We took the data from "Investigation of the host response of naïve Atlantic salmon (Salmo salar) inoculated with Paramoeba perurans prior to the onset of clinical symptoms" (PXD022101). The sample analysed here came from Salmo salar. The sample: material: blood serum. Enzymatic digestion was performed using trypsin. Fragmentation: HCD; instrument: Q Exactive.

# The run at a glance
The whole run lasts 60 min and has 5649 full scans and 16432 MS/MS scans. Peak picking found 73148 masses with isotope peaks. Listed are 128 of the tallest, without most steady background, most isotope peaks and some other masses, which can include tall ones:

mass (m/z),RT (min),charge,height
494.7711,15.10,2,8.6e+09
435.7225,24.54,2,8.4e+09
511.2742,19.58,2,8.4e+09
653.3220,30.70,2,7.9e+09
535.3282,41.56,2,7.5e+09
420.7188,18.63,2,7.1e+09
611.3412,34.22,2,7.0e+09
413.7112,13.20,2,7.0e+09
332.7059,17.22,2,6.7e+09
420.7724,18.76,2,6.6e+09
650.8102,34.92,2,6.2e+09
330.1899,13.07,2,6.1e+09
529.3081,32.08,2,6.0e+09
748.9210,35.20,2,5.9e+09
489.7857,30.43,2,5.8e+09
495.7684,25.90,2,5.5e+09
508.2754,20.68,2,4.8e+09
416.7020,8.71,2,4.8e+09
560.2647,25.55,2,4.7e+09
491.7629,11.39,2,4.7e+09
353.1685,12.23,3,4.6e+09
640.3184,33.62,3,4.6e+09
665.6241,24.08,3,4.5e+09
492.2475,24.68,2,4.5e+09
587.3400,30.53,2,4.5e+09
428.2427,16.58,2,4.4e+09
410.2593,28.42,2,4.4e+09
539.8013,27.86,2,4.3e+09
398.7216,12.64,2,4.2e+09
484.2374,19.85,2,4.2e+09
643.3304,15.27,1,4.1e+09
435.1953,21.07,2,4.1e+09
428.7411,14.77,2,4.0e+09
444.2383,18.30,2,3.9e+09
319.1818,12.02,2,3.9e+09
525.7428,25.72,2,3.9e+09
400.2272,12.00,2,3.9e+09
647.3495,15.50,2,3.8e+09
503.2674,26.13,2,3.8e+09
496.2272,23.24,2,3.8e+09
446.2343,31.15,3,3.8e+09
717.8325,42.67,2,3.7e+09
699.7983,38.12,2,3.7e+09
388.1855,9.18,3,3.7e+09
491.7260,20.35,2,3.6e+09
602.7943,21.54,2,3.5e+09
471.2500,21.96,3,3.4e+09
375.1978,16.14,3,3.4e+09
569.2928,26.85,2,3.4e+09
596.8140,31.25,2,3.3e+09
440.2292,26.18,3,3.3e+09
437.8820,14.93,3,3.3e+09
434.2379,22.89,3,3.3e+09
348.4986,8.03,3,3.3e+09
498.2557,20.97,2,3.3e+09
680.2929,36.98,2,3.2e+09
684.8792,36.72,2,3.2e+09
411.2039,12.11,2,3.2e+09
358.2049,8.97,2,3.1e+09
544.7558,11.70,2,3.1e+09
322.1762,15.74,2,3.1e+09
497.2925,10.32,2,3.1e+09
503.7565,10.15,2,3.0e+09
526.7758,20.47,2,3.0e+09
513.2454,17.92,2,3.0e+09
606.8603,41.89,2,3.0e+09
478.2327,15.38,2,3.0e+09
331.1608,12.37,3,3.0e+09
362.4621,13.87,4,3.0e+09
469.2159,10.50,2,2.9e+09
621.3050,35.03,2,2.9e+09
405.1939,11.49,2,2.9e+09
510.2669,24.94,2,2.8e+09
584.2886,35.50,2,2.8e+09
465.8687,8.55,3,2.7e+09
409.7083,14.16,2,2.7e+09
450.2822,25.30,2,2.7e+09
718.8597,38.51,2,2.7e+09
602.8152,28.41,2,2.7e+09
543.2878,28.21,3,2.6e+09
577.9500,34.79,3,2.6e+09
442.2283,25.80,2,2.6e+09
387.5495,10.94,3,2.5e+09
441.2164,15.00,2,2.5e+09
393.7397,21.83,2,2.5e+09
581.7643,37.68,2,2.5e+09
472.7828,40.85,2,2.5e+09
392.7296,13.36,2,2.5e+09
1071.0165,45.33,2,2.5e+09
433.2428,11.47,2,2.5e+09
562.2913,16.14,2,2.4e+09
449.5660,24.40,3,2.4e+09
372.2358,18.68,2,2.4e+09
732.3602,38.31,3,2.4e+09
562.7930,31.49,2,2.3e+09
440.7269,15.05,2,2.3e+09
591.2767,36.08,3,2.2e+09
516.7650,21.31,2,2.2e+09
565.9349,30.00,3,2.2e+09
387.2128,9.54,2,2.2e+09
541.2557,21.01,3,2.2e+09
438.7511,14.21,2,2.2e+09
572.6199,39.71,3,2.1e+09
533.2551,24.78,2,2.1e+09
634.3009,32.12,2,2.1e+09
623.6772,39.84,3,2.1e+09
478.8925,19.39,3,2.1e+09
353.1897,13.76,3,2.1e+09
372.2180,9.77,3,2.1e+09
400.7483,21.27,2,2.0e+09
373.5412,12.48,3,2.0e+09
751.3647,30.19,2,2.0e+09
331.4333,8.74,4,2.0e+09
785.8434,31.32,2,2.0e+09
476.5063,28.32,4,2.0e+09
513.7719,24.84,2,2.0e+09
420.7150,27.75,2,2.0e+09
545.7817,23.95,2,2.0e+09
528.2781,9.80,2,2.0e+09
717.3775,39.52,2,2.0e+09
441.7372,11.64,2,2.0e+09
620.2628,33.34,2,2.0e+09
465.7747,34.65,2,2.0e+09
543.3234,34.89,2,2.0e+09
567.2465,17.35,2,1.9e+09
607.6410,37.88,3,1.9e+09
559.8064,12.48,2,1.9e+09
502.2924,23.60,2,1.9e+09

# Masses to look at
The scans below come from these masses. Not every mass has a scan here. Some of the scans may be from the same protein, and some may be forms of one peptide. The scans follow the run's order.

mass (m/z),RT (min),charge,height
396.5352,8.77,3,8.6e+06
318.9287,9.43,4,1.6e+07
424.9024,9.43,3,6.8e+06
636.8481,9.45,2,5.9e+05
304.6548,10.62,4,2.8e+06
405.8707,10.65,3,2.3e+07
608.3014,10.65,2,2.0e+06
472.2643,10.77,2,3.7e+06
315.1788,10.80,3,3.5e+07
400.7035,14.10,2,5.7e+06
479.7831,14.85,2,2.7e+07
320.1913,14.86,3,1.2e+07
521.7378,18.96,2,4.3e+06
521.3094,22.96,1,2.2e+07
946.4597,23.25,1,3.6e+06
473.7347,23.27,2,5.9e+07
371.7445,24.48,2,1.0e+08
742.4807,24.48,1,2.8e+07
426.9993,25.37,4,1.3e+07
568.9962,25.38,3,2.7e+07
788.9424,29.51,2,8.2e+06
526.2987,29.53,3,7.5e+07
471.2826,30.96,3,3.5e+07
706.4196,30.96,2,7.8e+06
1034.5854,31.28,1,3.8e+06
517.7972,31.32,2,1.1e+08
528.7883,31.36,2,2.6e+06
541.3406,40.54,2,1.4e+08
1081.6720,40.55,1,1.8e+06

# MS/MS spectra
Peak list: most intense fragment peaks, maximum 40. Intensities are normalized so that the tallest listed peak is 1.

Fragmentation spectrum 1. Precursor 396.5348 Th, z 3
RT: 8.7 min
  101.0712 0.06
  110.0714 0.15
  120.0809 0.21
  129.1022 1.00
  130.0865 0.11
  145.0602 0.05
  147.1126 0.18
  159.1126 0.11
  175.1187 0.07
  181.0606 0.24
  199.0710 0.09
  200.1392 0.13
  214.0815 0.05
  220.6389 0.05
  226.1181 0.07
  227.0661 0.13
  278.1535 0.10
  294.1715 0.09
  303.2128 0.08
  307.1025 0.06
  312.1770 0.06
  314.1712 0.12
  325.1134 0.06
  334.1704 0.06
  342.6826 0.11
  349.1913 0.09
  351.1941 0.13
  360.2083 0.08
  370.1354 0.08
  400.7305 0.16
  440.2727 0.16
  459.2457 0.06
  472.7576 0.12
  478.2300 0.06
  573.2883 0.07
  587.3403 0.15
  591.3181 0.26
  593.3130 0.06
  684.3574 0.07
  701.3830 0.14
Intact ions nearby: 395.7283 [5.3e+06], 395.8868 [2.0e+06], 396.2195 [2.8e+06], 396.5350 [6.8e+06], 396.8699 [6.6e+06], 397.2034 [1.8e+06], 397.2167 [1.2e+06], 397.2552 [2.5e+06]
Peptide call: QDGSVNFHRK
Conf.: 99%
Source protein: Microfibril-associated glycoprotein 4-like isoform X1 (LOC106591053, A0A1S3QCJ5)
Fragment ions: a(1) (101.07) | imm(H) (110.07) | imm(F) (120.08) | y(1)-H2O (129.10) | y(1)-NH3 (130.09) | internal GS (145.06) | y(1) (147.11) | y(3)^2 (220.64) | b(2)-NH3 (227.07) | y(4)^2 (294.17) | y(2) (303.21) | y(5)-NH3^2 (342.68) | y(5)^2 (351.19) | b(4)-H2O (370.14) | y(6)^2 (400.73) | y(3) (440.27) | y(8)^2 (472.76) | y(4) (587.34) | y(5)-NH3 (684.36) | y(5) (701.38)

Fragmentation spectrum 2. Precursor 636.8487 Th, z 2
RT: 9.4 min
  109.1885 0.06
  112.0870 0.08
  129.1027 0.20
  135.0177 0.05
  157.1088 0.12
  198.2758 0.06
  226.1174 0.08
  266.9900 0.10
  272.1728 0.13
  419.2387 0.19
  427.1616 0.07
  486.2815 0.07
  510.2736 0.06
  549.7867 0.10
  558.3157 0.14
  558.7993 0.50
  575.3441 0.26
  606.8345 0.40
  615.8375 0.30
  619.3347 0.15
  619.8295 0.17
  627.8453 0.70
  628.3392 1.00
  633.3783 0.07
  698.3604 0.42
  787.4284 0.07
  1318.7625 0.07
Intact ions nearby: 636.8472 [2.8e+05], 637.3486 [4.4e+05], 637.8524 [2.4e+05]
Peptide call: SNKRPDFRPR
Conf.: 90%
Source protein: Complement C3 (LOC106569365, A0A1S3LZ12)
Fragment ions: imm(R-NH3) (112.09) | y(1)-H2O (157.11) | y(2) (272.17) | b(4) (486.28) | y(4)-NH3 (558.32) | y(4) (575.34) | precursor-H2O^2 (627.85) | precursor-NH3^2 (628.34) | b(6) (698.36) | y(6) (787.43)

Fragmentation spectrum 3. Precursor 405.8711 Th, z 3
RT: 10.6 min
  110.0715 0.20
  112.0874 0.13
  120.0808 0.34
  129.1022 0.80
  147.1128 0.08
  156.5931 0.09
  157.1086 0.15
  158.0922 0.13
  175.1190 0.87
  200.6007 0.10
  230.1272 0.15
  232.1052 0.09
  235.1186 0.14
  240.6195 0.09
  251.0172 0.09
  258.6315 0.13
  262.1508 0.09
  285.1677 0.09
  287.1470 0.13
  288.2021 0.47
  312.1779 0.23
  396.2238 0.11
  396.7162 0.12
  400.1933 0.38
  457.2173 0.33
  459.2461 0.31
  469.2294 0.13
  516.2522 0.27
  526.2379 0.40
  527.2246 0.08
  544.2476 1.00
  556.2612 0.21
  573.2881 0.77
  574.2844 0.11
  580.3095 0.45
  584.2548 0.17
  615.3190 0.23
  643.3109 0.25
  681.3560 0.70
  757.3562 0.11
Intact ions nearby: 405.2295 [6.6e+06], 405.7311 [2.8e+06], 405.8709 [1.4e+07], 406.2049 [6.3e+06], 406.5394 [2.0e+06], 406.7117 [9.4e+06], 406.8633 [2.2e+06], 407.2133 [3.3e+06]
Peptide call: RQDGSVNFHR
Conf.: 99%
Source protein: Microfibril-associated glycoprotein 4-like isoform X1 (LOC106591053, A0A1S3QCJ5)
Fragment ions: imm(H) (110.07) | imm(R-NH3) (112.09) | imm(F) (120.08) | y(2)^2 (156.59) | y(1)-H2O (157.11) | y(1)-NH3 (158.09) | y(1) (175.12) | b(3)^2 (200.60) | y(3)^2 (230.13) | b(2) (285.17) | y(4)^2 (287.15) | y(2) (312.18) | b(3) (400.19) | b(4) (457.22) | y(3) (459.25) | a(5) (516.25) | b(5)-H2O (526.24) | b(5)-NH3 (527.22) | b(5) (544.25) | y(4)-NH3 (556.26) | y(4) (573.29) | a(6) (615.32) | b(6) (643.31) | b(7) (757.36)

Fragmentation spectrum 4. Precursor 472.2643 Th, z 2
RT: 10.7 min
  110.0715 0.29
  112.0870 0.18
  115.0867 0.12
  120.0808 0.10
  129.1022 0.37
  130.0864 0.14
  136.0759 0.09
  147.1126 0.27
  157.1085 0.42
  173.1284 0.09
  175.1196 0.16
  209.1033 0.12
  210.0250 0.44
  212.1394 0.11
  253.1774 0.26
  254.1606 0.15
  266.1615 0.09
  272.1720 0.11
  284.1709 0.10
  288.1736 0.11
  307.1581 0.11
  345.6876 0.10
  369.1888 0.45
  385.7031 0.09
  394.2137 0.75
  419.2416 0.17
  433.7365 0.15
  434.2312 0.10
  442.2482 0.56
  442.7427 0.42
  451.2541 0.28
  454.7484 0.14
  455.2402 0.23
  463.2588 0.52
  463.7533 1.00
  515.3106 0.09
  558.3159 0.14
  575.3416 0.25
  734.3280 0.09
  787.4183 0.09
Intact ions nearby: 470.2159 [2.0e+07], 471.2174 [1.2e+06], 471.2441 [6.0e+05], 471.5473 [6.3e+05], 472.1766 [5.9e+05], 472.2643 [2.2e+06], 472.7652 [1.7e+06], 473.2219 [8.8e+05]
Against scan 2, the neutral mass is about 329.17 Da lighter. Shared peaks include that scan's y(2), y(4) and y(6). Shifted by that mass: scan 2's b(6) to 369.19 (b(3) here).
Peptide call: RPDFRPR
Conf.: 98%
Source protein: Complement C3 (LOC106569365, A0A1S3LZ12)
Fragment ions: imm(R-NH3) (112.09) | imm(F) (120.08) | y(1)-H2O (157.11) | y(1) (175.12) | b(2) (254.16) | y(2) (272.17) | y(4)^2 (288.17) | y(5)^2 (345.69) | b(3) (369.19) | y(6)-NH3^2 (385.70) | y(6)^2 (394.21) | precursor-H2O^2 (463.26) | precursor-NH3^2 (463.75) | y(4)-NH3 (558.32) | y(4) (575.34) | y(6) (787.42)

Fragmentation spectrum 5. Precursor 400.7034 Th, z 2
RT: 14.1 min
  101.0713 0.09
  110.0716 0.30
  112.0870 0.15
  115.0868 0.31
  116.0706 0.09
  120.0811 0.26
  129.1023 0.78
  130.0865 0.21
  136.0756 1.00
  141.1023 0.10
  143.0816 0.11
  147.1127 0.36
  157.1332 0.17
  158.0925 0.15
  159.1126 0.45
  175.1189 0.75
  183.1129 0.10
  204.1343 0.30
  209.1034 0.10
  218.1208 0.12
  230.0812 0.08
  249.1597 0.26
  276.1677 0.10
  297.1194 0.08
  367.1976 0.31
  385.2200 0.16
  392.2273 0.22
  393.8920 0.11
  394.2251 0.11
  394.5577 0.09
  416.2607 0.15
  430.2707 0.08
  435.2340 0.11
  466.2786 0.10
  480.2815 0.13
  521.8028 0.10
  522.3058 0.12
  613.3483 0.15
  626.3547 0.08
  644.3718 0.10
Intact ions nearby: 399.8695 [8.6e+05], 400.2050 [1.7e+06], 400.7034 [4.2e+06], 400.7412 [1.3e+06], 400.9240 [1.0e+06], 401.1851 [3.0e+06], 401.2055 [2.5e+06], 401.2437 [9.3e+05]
Peptide call: unknown

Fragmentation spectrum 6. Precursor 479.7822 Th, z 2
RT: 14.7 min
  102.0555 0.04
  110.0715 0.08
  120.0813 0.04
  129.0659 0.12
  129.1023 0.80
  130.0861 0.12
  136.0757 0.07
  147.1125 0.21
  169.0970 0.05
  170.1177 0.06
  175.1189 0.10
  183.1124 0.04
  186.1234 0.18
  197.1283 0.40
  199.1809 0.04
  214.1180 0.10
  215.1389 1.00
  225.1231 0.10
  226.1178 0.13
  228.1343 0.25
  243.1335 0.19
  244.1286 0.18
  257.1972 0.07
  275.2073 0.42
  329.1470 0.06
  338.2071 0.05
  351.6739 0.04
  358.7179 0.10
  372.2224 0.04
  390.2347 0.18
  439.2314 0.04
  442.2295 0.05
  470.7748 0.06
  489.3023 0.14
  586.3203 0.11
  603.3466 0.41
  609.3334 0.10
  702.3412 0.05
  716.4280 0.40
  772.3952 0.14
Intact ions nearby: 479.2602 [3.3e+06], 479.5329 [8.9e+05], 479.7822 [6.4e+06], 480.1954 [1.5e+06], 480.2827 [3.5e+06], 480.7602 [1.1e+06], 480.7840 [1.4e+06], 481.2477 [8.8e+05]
Peptide call: EIINVDKK
Conf.: 99%
Source protein: Complement C3 (LOC106569365, A0A1S3LZ12)
Fragment ions: a(1) (102.06) | y(1)-H2O (129.10) | y(1)-NH3 (130.09) | y(1) (147.11) | internal NV-CO (186.12) | internal NV (214.12) | a(2) (215.14) | b(2)-H2O (225.12) | internal IN (228.13) | b(2) (243.13) | internal DK (244.13) | y(2)-H2O (257.20) | y(2) (275.21) | internal NVD (329.15) | b(3)-H2O (338.21) | y(6)^2 (358.72) | y(3)-H2O (372.22) | y(3) (390.23) | internal INVD (442.23) | precursor-H2O^2 (470.77) | y(4) (489.30) | y(5)-NH3 (586.32) | y(5) (603.35) | y(6) (716.43)

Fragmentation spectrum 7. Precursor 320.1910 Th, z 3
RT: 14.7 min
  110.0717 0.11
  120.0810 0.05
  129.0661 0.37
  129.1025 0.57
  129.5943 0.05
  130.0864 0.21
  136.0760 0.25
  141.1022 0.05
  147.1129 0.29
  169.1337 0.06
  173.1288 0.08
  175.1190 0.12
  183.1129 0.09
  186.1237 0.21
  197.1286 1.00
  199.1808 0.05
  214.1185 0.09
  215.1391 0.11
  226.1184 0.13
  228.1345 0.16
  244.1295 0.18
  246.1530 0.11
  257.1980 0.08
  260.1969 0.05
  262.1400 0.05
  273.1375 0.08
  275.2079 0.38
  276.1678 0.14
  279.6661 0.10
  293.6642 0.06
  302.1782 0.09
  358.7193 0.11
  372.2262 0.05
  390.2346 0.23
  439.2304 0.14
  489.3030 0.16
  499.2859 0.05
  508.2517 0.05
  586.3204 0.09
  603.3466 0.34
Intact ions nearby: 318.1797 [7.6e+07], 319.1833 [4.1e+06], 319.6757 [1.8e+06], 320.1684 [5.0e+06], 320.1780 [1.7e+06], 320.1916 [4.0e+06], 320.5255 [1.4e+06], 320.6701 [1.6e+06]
Same neutral mass as scan 6, in a different charge state and at about the same time. The peaks in common include that scan's y(1), y(2), y(3), y(4), y(5) and y(6)^2.
Peptide call: EIINVDKK
Conf.: 99%
Source protein: Complement C3 (LOC106569365, A0A1S3LZ12)
Fragment ions: y(1)-H2O (129.10) | y(2)-NH3^2 (129.59) | y(1)-NH3 (130.09) | y(1) (147.11) | a(2) (215.14) | y(2)-H2O (257.20) | y(2) (275.21) | y(5)-NH3^2 (293.66) | y(5)^2 (302.18) | y(6)^2 (358.72) | y(3)-H2O (372.23) | y(3) (390.23) | y(4) (489.30) | y(5)-NH3 (586.32) | y(5) (603.35)

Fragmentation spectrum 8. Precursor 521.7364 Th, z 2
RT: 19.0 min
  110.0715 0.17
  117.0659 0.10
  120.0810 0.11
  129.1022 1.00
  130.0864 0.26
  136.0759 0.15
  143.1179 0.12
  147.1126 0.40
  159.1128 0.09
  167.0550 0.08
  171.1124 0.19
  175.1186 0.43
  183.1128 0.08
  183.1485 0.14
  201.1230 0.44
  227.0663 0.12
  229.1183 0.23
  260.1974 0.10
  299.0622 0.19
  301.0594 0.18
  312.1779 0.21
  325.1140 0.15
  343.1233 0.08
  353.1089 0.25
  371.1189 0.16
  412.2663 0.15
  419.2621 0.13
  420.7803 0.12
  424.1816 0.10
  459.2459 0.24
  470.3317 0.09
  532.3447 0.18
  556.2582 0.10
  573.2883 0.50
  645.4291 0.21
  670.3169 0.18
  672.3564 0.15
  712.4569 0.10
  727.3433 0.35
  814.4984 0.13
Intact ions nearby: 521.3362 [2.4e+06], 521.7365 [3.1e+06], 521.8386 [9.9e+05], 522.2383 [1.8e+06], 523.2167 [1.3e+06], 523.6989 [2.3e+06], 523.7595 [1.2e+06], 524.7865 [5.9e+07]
Against scan 3, the neutral mass is about 173.13 Da lighter. Shared peaks include that scan's y(1), y(2), y(3) and y(4). Moved by the same mass: scan 3's b(3) to 227.07 (b(2) here), b(5) to 371.12 (b(4) here).
Peptide call: [-17.0265]-QDGSVNFHR
Conf.: 99%
Source protein: Microfibril-associated glycoprotein 4-like isoform X1 (LOC106591053, A0A1S3QCJ5)
Fragment ions: imm(H) (110.07) | imm(F) (120.08) | y(1) (175.12) | b(2) (227.07) | y(2) (312.18) | a(4) (343.12) | b(4)-H2O (353.11) | b(4) (371.12) | y(3) (459.25) | y(4)-NH3 (556.26) | y(4) (573.29) | y(5) (672.36)

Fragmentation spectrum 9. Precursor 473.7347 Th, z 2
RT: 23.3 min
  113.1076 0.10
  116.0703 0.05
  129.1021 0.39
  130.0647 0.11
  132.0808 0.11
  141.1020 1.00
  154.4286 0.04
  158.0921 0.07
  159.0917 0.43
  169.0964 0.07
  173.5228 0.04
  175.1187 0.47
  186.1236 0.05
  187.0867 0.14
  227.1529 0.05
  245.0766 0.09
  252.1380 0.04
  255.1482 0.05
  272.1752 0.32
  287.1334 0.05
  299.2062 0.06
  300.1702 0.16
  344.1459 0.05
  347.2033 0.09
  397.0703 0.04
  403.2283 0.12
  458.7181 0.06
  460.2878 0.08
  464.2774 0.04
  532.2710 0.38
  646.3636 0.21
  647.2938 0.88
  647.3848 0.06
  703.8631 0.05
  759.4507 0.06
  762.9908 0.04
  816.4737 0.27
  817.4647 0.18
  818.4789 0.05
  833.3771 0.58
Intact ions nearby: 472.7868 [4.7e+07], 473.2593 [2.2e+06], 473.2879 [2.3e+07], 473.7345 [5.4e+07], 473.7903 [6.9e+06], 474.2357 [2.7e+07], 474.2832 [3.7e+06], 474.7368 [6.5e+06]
Peptide call: IWDEVER
Conf.: 99%
Source protein: Complement C3 (LOC106569365, A0A1S3LZ12)
Fragment ions: y(1)-NH3 (158.09) | imm(W) (159.09) | y(1) (175.12) | internal DE (245.08) | a(2) (272.18) | y(2)-NH3 (287.13) | b(2) (300.17) | internal DEV (344.15) | y(3) (403.23) | y(4) (532.27) | y(5) (647.29) | y(6) (833.38)
Likely interfering peptide: KGIWLATR/2 at m/z 472.79, with b(2) (186.12) | b(3) (299.21) | y(3) (347.20) | y(4) (460.29) | y(5) (646.36) | y(6) (759.45) | y(7) (816.47)

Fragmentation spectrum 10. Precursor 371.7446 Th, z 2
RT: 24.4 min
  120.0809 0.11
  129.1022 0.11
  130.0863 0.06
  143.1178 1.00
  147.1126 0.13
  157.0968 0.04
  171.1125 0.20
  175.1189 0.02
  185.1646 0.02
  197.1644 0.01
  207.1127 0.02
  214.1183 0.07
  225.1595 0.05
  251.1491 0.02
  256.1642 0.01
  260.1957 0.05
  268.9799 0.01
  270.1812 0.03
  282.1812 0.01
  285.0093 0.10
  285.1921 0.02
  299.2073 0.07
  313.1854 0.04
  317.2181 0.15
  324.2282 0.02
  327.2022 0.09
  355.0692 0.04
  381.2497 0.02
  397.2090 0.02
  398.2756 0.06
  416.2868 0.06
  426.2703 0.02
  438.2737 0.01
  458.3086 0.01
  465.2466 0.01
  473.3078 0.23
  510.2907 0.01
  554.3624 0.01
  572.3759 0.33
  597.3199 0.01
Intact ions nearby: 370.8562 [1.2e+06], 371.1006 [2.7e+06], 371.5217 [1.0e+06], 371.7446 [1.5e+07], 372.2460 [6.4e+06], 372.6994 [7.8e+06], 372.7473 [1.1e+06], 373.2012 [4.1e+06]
Peptide call: GIVGVGLK
Conf.: 99%
Source protein: Complement C3 (LOC106569365, A0A1S3LZ12)
Fragment ions: y(1)-H2O (129.10) | y(1)-NH3 (130.09) | a(2) (143.12) | y(1) (147.11) | internal VG (157.10) | b(2) (171.11) | internal GVG (214.12) | internal VGV (256.16) | y(2) (260.20) | b(3) (270.18) | y(3)-H2O (299.21) | internal VGVG (313.19) | y(3) (317.22) | b(4) (327.20) | y(4)-H2O (398.28) | y(4) (416.29) | b(5) (426.27) | y(5) (473.31) | y(6) (572.38)

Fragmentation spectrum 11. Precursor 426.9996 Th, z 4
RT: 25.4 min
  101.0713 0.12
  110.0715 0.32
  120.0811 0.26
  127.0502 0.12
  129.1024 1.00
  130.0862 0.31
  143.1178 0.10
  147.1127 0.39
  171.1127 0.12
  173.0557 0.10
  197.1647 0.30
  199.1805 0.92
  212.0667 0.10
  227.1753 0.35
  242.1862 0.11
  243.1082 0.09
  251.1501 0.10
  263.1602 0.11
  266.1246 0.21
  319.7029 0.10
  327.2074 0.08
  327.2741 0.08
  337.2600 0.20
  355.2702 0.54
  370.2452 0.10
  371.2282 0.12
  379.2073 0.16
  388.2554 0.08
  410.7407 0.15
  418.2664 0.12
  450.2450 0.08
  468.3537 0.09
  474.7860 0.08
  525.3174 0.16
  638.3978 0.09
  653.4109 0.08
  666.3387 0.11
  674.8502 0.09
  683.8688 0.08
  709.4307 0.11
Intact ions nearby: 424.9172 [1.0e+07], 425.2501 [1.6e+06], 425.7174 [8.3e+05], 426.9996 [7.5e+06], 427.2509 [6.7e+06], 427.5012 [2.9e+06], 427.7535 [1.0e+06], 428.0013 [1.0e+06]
Peptide call: KLILGDNNQALHQLK
Conf.: 99%
Source protein: Complement C3 (LOC106569365, A0A1S3LZ12)
Fragment ions: imm(Q) (101.07) | imm(H) (110.07) | y(1)-H2O (129.10) | y(1)-NH3 (130.09) | y(1) (147.11) | b(2) (242.19) | y(4)^2 (263.16) | y(5)^2 (319.70) | a(3) (327.27) | b(3)-H2O (337.26) | b(3) (355.27) | y(3)-H2O (370.25) | y(3)-NH3 (371.23) | internal LHQ (379.21) | y(3) (388.26) | y(7)-NH3^2 (410.74) | internal QALH (450.25) | b(4) (468.35) | y(4) (525.32) | y(5) (638.40) | y(6) (709.43)

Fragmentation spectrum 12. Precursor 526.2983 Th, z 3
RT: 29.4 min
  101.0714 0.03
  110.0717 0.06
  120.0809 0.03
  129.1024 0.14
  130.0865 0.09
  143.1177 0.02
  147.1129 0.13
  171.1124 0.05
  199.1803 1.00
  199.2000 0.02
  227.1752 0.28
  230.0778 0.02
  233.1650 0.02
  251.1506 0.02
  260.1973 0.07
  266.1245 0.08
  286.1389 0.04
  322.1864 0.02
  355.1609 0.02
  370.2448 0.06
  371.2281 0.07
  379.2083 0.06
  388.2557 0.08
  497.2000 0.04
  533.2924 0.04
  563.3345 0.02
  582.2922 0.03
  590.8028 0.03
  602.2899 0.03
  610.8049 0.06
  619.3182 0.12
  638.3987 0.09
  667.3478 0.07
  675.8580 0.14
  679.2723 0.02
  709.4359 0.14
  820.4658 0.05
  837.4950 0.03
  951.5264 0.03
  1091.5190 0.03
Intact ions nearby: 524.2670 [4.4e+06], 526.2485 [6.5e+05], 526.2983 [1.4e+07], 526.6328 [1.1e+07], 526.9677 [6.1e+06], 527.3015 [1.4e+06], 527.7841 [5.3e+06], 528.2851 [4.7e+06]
Against scan 11, this peptide measures about 128.10 Da lighter. The peaks in common include that scan's y(1), y(3), y(5) and y(6). Shifted by that mass: that scan's b(3) to 227.18 (b(2) here).
Peptide call: LILGDNNQALHQLK
Conf.: 99%
Source protein: Complement C3 (LOC106569365, A0A1S3LZ12)
Fragment ions: imm(Q) (101.07) | imm(H) (110.07) | y(1)-H2O (129.10) | y(1)-NH3 (130.09) | internal LG-CO (143.12) | y(1) (147.11) | internal LG (171.11) | a(2) (199.18) | b(2) (227.18) | internal DN (230.08) | internal LH (251.15) | y(2) (260.20) | internal HQ (266.12) | internal LGD (286.14) | internal ALH (322.19) | y(3)-H2O (370.24) | y(3)-NH3 (371.23) | internal LHQ (379.21) | y(3) (388.26) | y(9)^2 (533.29) | y(10)-NH3^2 (582.29) | y(10)^2 (590.80) | y(11)-NH3^2 (610.80) | y(11)^2 (619.32) | y(5) (638.40) | y(12)-NH3^2 (667.35) | y(12)^2 (675.86) | y(6) (709.44) | y(7)-NH3 (820.47) | y(7) (837.50)

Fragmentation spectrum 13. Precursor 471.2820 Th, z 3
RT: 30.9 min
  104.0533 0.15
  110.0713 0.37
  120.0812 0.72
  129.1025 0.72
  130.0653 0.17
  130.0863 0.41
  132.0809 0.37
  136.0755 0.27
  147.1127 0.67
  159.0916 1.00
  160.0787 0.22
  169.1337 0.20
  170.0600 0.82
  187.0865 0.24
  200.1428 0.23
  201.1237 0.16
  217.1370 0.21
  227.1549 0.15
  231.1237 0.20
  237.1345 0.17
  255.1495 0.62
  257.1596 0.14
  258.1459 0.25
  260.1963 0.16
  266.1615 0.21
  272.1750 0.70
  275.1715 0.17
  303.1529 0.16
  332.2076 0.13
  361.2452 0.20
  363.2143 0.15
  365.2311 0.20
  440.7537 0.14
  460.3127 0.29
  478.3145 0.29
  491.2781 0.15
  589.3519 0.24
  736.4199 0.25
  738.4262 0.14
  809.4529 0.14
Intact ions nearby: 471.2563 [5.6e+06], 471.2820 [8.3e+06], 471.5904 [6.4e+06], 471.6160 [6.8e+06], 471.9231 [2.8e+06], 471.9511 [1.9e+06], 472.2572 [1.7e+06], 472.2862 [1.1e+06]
Peptide call: KHVLPTFEVTLK
Conf.: 99%
Source protein: Complement C3 (LOC106569365, A0A1S3LZ12)
Fragment ions: imm(H) (110.07) | imm(F) (120.08) | y(1)-H2O (129.10) | y(1)-NH3 (130.09) | y(1) (147.11) | y(2) (260.20) | b(2) (266.16) | y(3) (361.25) | b(3) (365.23) | y(4) (460.31) | b(4) (478.31) | y(5) (589.35) | y(6) (736.42)

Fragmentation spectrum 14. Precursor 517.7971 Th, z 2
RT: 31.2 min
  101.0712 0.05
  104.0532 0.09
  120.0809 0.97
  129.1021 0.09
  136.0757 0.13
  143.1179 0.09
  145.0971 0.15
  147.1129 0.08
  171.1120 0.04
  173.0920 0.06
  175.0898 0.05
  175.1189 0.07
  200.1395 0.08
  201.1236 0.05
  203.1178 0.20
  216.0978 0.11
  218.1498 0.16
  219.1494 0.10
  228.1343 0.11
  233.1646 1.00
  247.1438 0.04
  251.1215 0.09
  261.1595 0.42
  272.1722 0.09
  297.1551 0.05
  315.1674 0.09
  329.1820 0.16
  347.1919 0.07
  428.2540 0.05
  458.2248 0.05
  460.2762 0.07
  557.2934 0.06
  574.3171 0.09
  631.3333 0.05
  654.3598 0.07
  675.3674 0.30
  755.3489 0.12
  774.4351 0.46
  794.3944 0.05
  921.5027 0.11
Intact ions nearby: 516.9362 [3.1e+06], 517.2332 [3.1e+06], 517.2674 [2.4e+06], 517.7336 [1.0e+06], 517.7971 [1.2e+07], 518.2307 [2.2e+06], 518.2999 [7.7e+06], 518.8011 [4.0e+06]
Peptide call: LFVTNLEAK
Conf.: 99%
Source protein: Complement C3 (LOC106569365, A0A1S3LZ12)
Fragment ions: imm(F) (120.08) | y(1)-H2O (129.10) | y(1) (147.11) | y(2)-H2O (200.14) | y(2)-NH3 (201.12) | internal TN (216.10) | y(2) (218.15) | internal FV-CO (219.15) | internal NL (228.13) | a(2) (233.16) | internal FV (247.14) | b(2) (261.16) | internal VTN-H2O (297.16) | internal VTN (315.17) | y(3)-H2O (329.18) | y(3) (347.19) | internal TNLE (458.22) | y(4) (460.28) | y(5)-NH3 (557.29) | y(5) (574.32) | y(6) (675.37) | y(7) (774.44) | y(8) (921.50)

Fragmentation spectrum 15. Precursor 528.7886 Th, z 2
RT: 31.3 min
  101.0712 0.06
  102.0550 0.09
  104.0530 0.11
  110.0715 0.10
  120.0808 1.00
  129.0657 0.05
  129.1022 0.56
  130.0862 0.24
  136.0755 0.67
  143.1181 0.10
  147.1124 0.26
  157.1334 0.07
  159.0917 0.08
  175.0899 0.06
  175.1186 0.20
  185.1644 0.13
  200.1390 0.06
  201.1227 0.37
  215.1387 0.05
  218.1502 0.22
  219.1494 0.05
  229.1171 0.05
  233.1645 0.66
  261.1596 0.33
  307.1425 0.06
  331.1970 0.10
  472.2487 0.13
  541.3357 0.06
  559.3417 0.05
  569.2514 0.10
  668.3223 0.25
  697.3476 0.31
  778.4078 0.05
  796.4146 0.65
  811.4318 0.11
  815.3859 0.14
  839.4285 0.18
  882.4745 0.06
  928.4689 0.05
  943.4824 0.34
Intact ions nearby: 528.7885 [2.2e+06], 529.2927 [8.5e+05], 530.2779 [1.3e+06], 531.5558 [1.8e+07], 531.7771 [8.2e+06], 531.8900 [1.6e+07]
Relative to scan 14, the neutral mass is about 21.98 Da heavier. Shared peaks include that scan's b(2), y(1) and y(2). Shifted by that mass: that scan's y(6) to 697.35, y(7) to 796.41, y(8) to 943.48.
Peptide call: LFVTNLEAK with a sodium ion in place of a proton (+21.982 Da); the site is not settled
Conf.: 90%
Source protein: Complement C3 (LOC106569365, A0A1S3LZ12)
Fragment ions: imm(F) (120.08) | y(1)-H2O (129.10) | y(1)-NH3 (130.09) | y(1) (147.11) | y(2)-H2O (200.14) | y(2)-NH3 (201.12) | y(2) (218.15) | a(2) (233.16) | b(2) (261.16) | y(8)^2 (472.25) | y(6) (697.35) | y(7)-H2O (778.41) | y(7) (796.41) | a(7) (811.43) | b(7) (839.43) | y(8) (943.48)

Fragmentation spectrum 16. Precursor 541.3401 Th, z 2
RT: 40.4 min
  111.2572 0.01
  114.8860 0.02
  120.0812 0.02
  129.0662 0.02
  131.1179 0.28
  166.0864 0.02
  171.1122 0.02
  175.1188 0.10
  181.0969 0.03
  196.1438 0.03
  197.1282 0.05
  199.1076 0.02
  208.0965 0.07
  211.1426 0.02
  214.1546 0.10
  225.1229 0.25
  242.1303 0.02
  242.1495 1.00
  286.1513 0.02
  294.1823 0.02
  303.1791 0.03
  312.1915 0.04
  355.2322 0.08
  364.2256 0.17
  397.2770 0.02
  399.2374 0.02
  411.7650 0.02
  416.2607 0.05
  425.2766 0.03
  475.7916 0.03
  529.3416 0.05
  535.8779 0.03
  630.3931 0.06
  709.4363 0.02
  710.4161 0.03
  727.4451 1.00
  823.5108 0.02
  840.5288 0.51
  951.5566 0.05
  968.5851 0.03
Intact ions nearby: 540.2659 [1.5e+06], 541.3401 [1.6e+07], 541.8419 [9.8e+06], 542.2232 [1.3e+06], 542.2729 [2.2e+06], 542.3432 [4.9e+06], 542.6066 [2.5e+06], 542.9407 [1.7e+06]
Peptide call: IQLPTLLQR
Conf.: 99%
Source protein: Complement C3 (LOC106569365, A0A1S3LZ12)
Fragment ions: internal PT-CO (171.11) | y(1) (175.12) | internal PT-H2O (181.10) | internal PT (199.11) | internal LP (211.14) | a(2) (214.15) | b(2)-NH3 (225.12) | b(2) (242.15) | y(2)-NH3 (286.15) | internal LPT-H2O (294.18) | y(2) (303.18) | internal LPT (312.19) | b(3) (355.23) | y(6)^2 (364.23) | y(3)-NH3 (399.24) | y(7)-H2O^2 (411.77) | y(3) (416.26) | internal LPTL (425.28) | y(8)-H2O^2 (475.79) | y(4) (529.34) | y(5) (630.39) | y(6)-H2O (709.44) | y(6)-NH3 (710.42) | y(6) (727.45) | y(7) (840.53) | y(8)-NH3 (951.56) | y(8) (968.59)

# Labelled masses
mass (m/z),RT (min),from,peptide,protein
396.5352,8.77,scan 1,QDGSVNFHRK,Microfibril-associated glycoprotein 4-like isoform X1 (A0A1S3QCJ5)
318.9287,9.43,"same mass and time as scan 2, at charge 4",SNKRPDFRPR,Complement C3 (A0A1S3LZ12)
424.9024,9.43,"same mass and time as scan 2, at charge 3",SNKRPDFRPR,Complement C3 (A0A1S3LZ12)
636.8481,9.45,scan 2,SNKRPDFRPR,Complement C3 (A0A1S3LZ12)
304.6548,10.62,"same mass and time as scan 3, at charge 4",RQDGSVNFHR,Microfibril-associated glycoprotein 4-like isoform X1 (A0A1S3QCJ5)
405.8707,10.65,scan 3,RQDGSVNFHR,Microfibril-associated glycoprotein 4-like isoform X1 (A0A1S3QCJ5)
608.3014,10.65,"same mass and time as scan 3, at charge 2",RQDGSVNFHR,Microfibril-associated glycoprotein 4-like isoform X1 (A0A1S3QCJ5)
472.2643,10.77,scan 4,RPDFRPR,Complement C3 (A0A1S3LZ12)
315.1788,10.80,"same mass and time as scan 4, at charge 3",RPDFRPR,Complement C3 (A0A1S3LZ12)
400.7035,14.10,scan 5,unknown,-
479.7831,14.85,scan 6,EIINVDKK,Complement C3 (A0A1S3LZ12)
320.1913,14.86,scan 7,EIINVDKK,Complement C3 (A0A1S3LZ12)
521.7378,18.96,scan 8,[-17.0265]-QDGSVNFHR,Microfibril-associated glycoprotein 4-like isoform X1 (A0A1S3QCJ5)
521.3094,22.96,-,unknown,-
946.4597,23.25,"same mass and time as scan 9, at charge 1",IWDEVER,Complement C3 (A0A1S3LZ12)
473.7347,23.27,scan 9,IWDEVER,Complement C3 (A0A1S3LZ12)
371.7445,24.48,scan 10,GIVGVGLK,Complement C3 (A0A1S3LZ12)
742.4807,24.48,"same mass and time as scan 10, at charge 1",GIVGVGLK,Complement C3 (A0A1S3LZ12)
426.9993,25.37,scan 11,KLILGDNNQALHQLK,Complement C3 (A0A1S3LZ12)
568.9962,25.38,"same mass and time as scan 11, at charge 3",KLILGDNNQALHQLK,Complement C3 (A0A1S3LZ12)
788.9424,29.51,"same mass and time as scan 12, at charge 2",LILGDNNQALHQLK,Complement C3 (A0A1S3LZ12)
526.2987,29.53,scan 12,LILGDNNQALHQLK,Complement C3 (A0A1S3LZ12)
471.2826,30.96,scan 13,KHVLPTFEVTLK,Complement C3 (A0A1S3LZ12)
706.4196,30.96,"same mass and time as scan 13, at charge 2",KHVLPTFEVTLK,Complement C3 (A0A1S3LZ12)
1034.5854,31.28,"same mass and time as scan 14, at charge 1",LFVTNLEAK,Complement C3 (A0A1S3LZ12)
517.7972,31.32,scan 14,LFVTNLEAK,Complement C3 (A0A1S3LZ12)
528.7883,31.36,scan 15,LFVTNLEAK + a sodium ion in place of a proton (+21.982 Da) (site open),Complement C3 (A0A1S3LZ12)
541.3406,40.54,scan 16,IQLPTLLQR,Complement C3 (A0A1S3LZ12)
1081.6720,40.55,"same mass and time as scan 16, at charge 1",IQLPTLLQR,Complement C3 (A0A1S3LZ12)

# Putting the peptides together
- Scans 1, 3 and 8: 3 peptides of Microfibril-associated glycoprotein 4-like isoform X1 (LOC106591053, A0A1S3QCJ5). These scans cover residues 70-80 of its 236 residues.
- Scans 2, 4, 6, 7, 9, 10, 11, 12, 13, 14, 15 and 16: 10 peptides of Complement C3 (LOC106569365, A0A1S3LZ12). These scans cover residues 69-83, 142-150, 154-161, 219-230, 275-283, 559-568, 606-612 and 874-881 of its 1642 residues.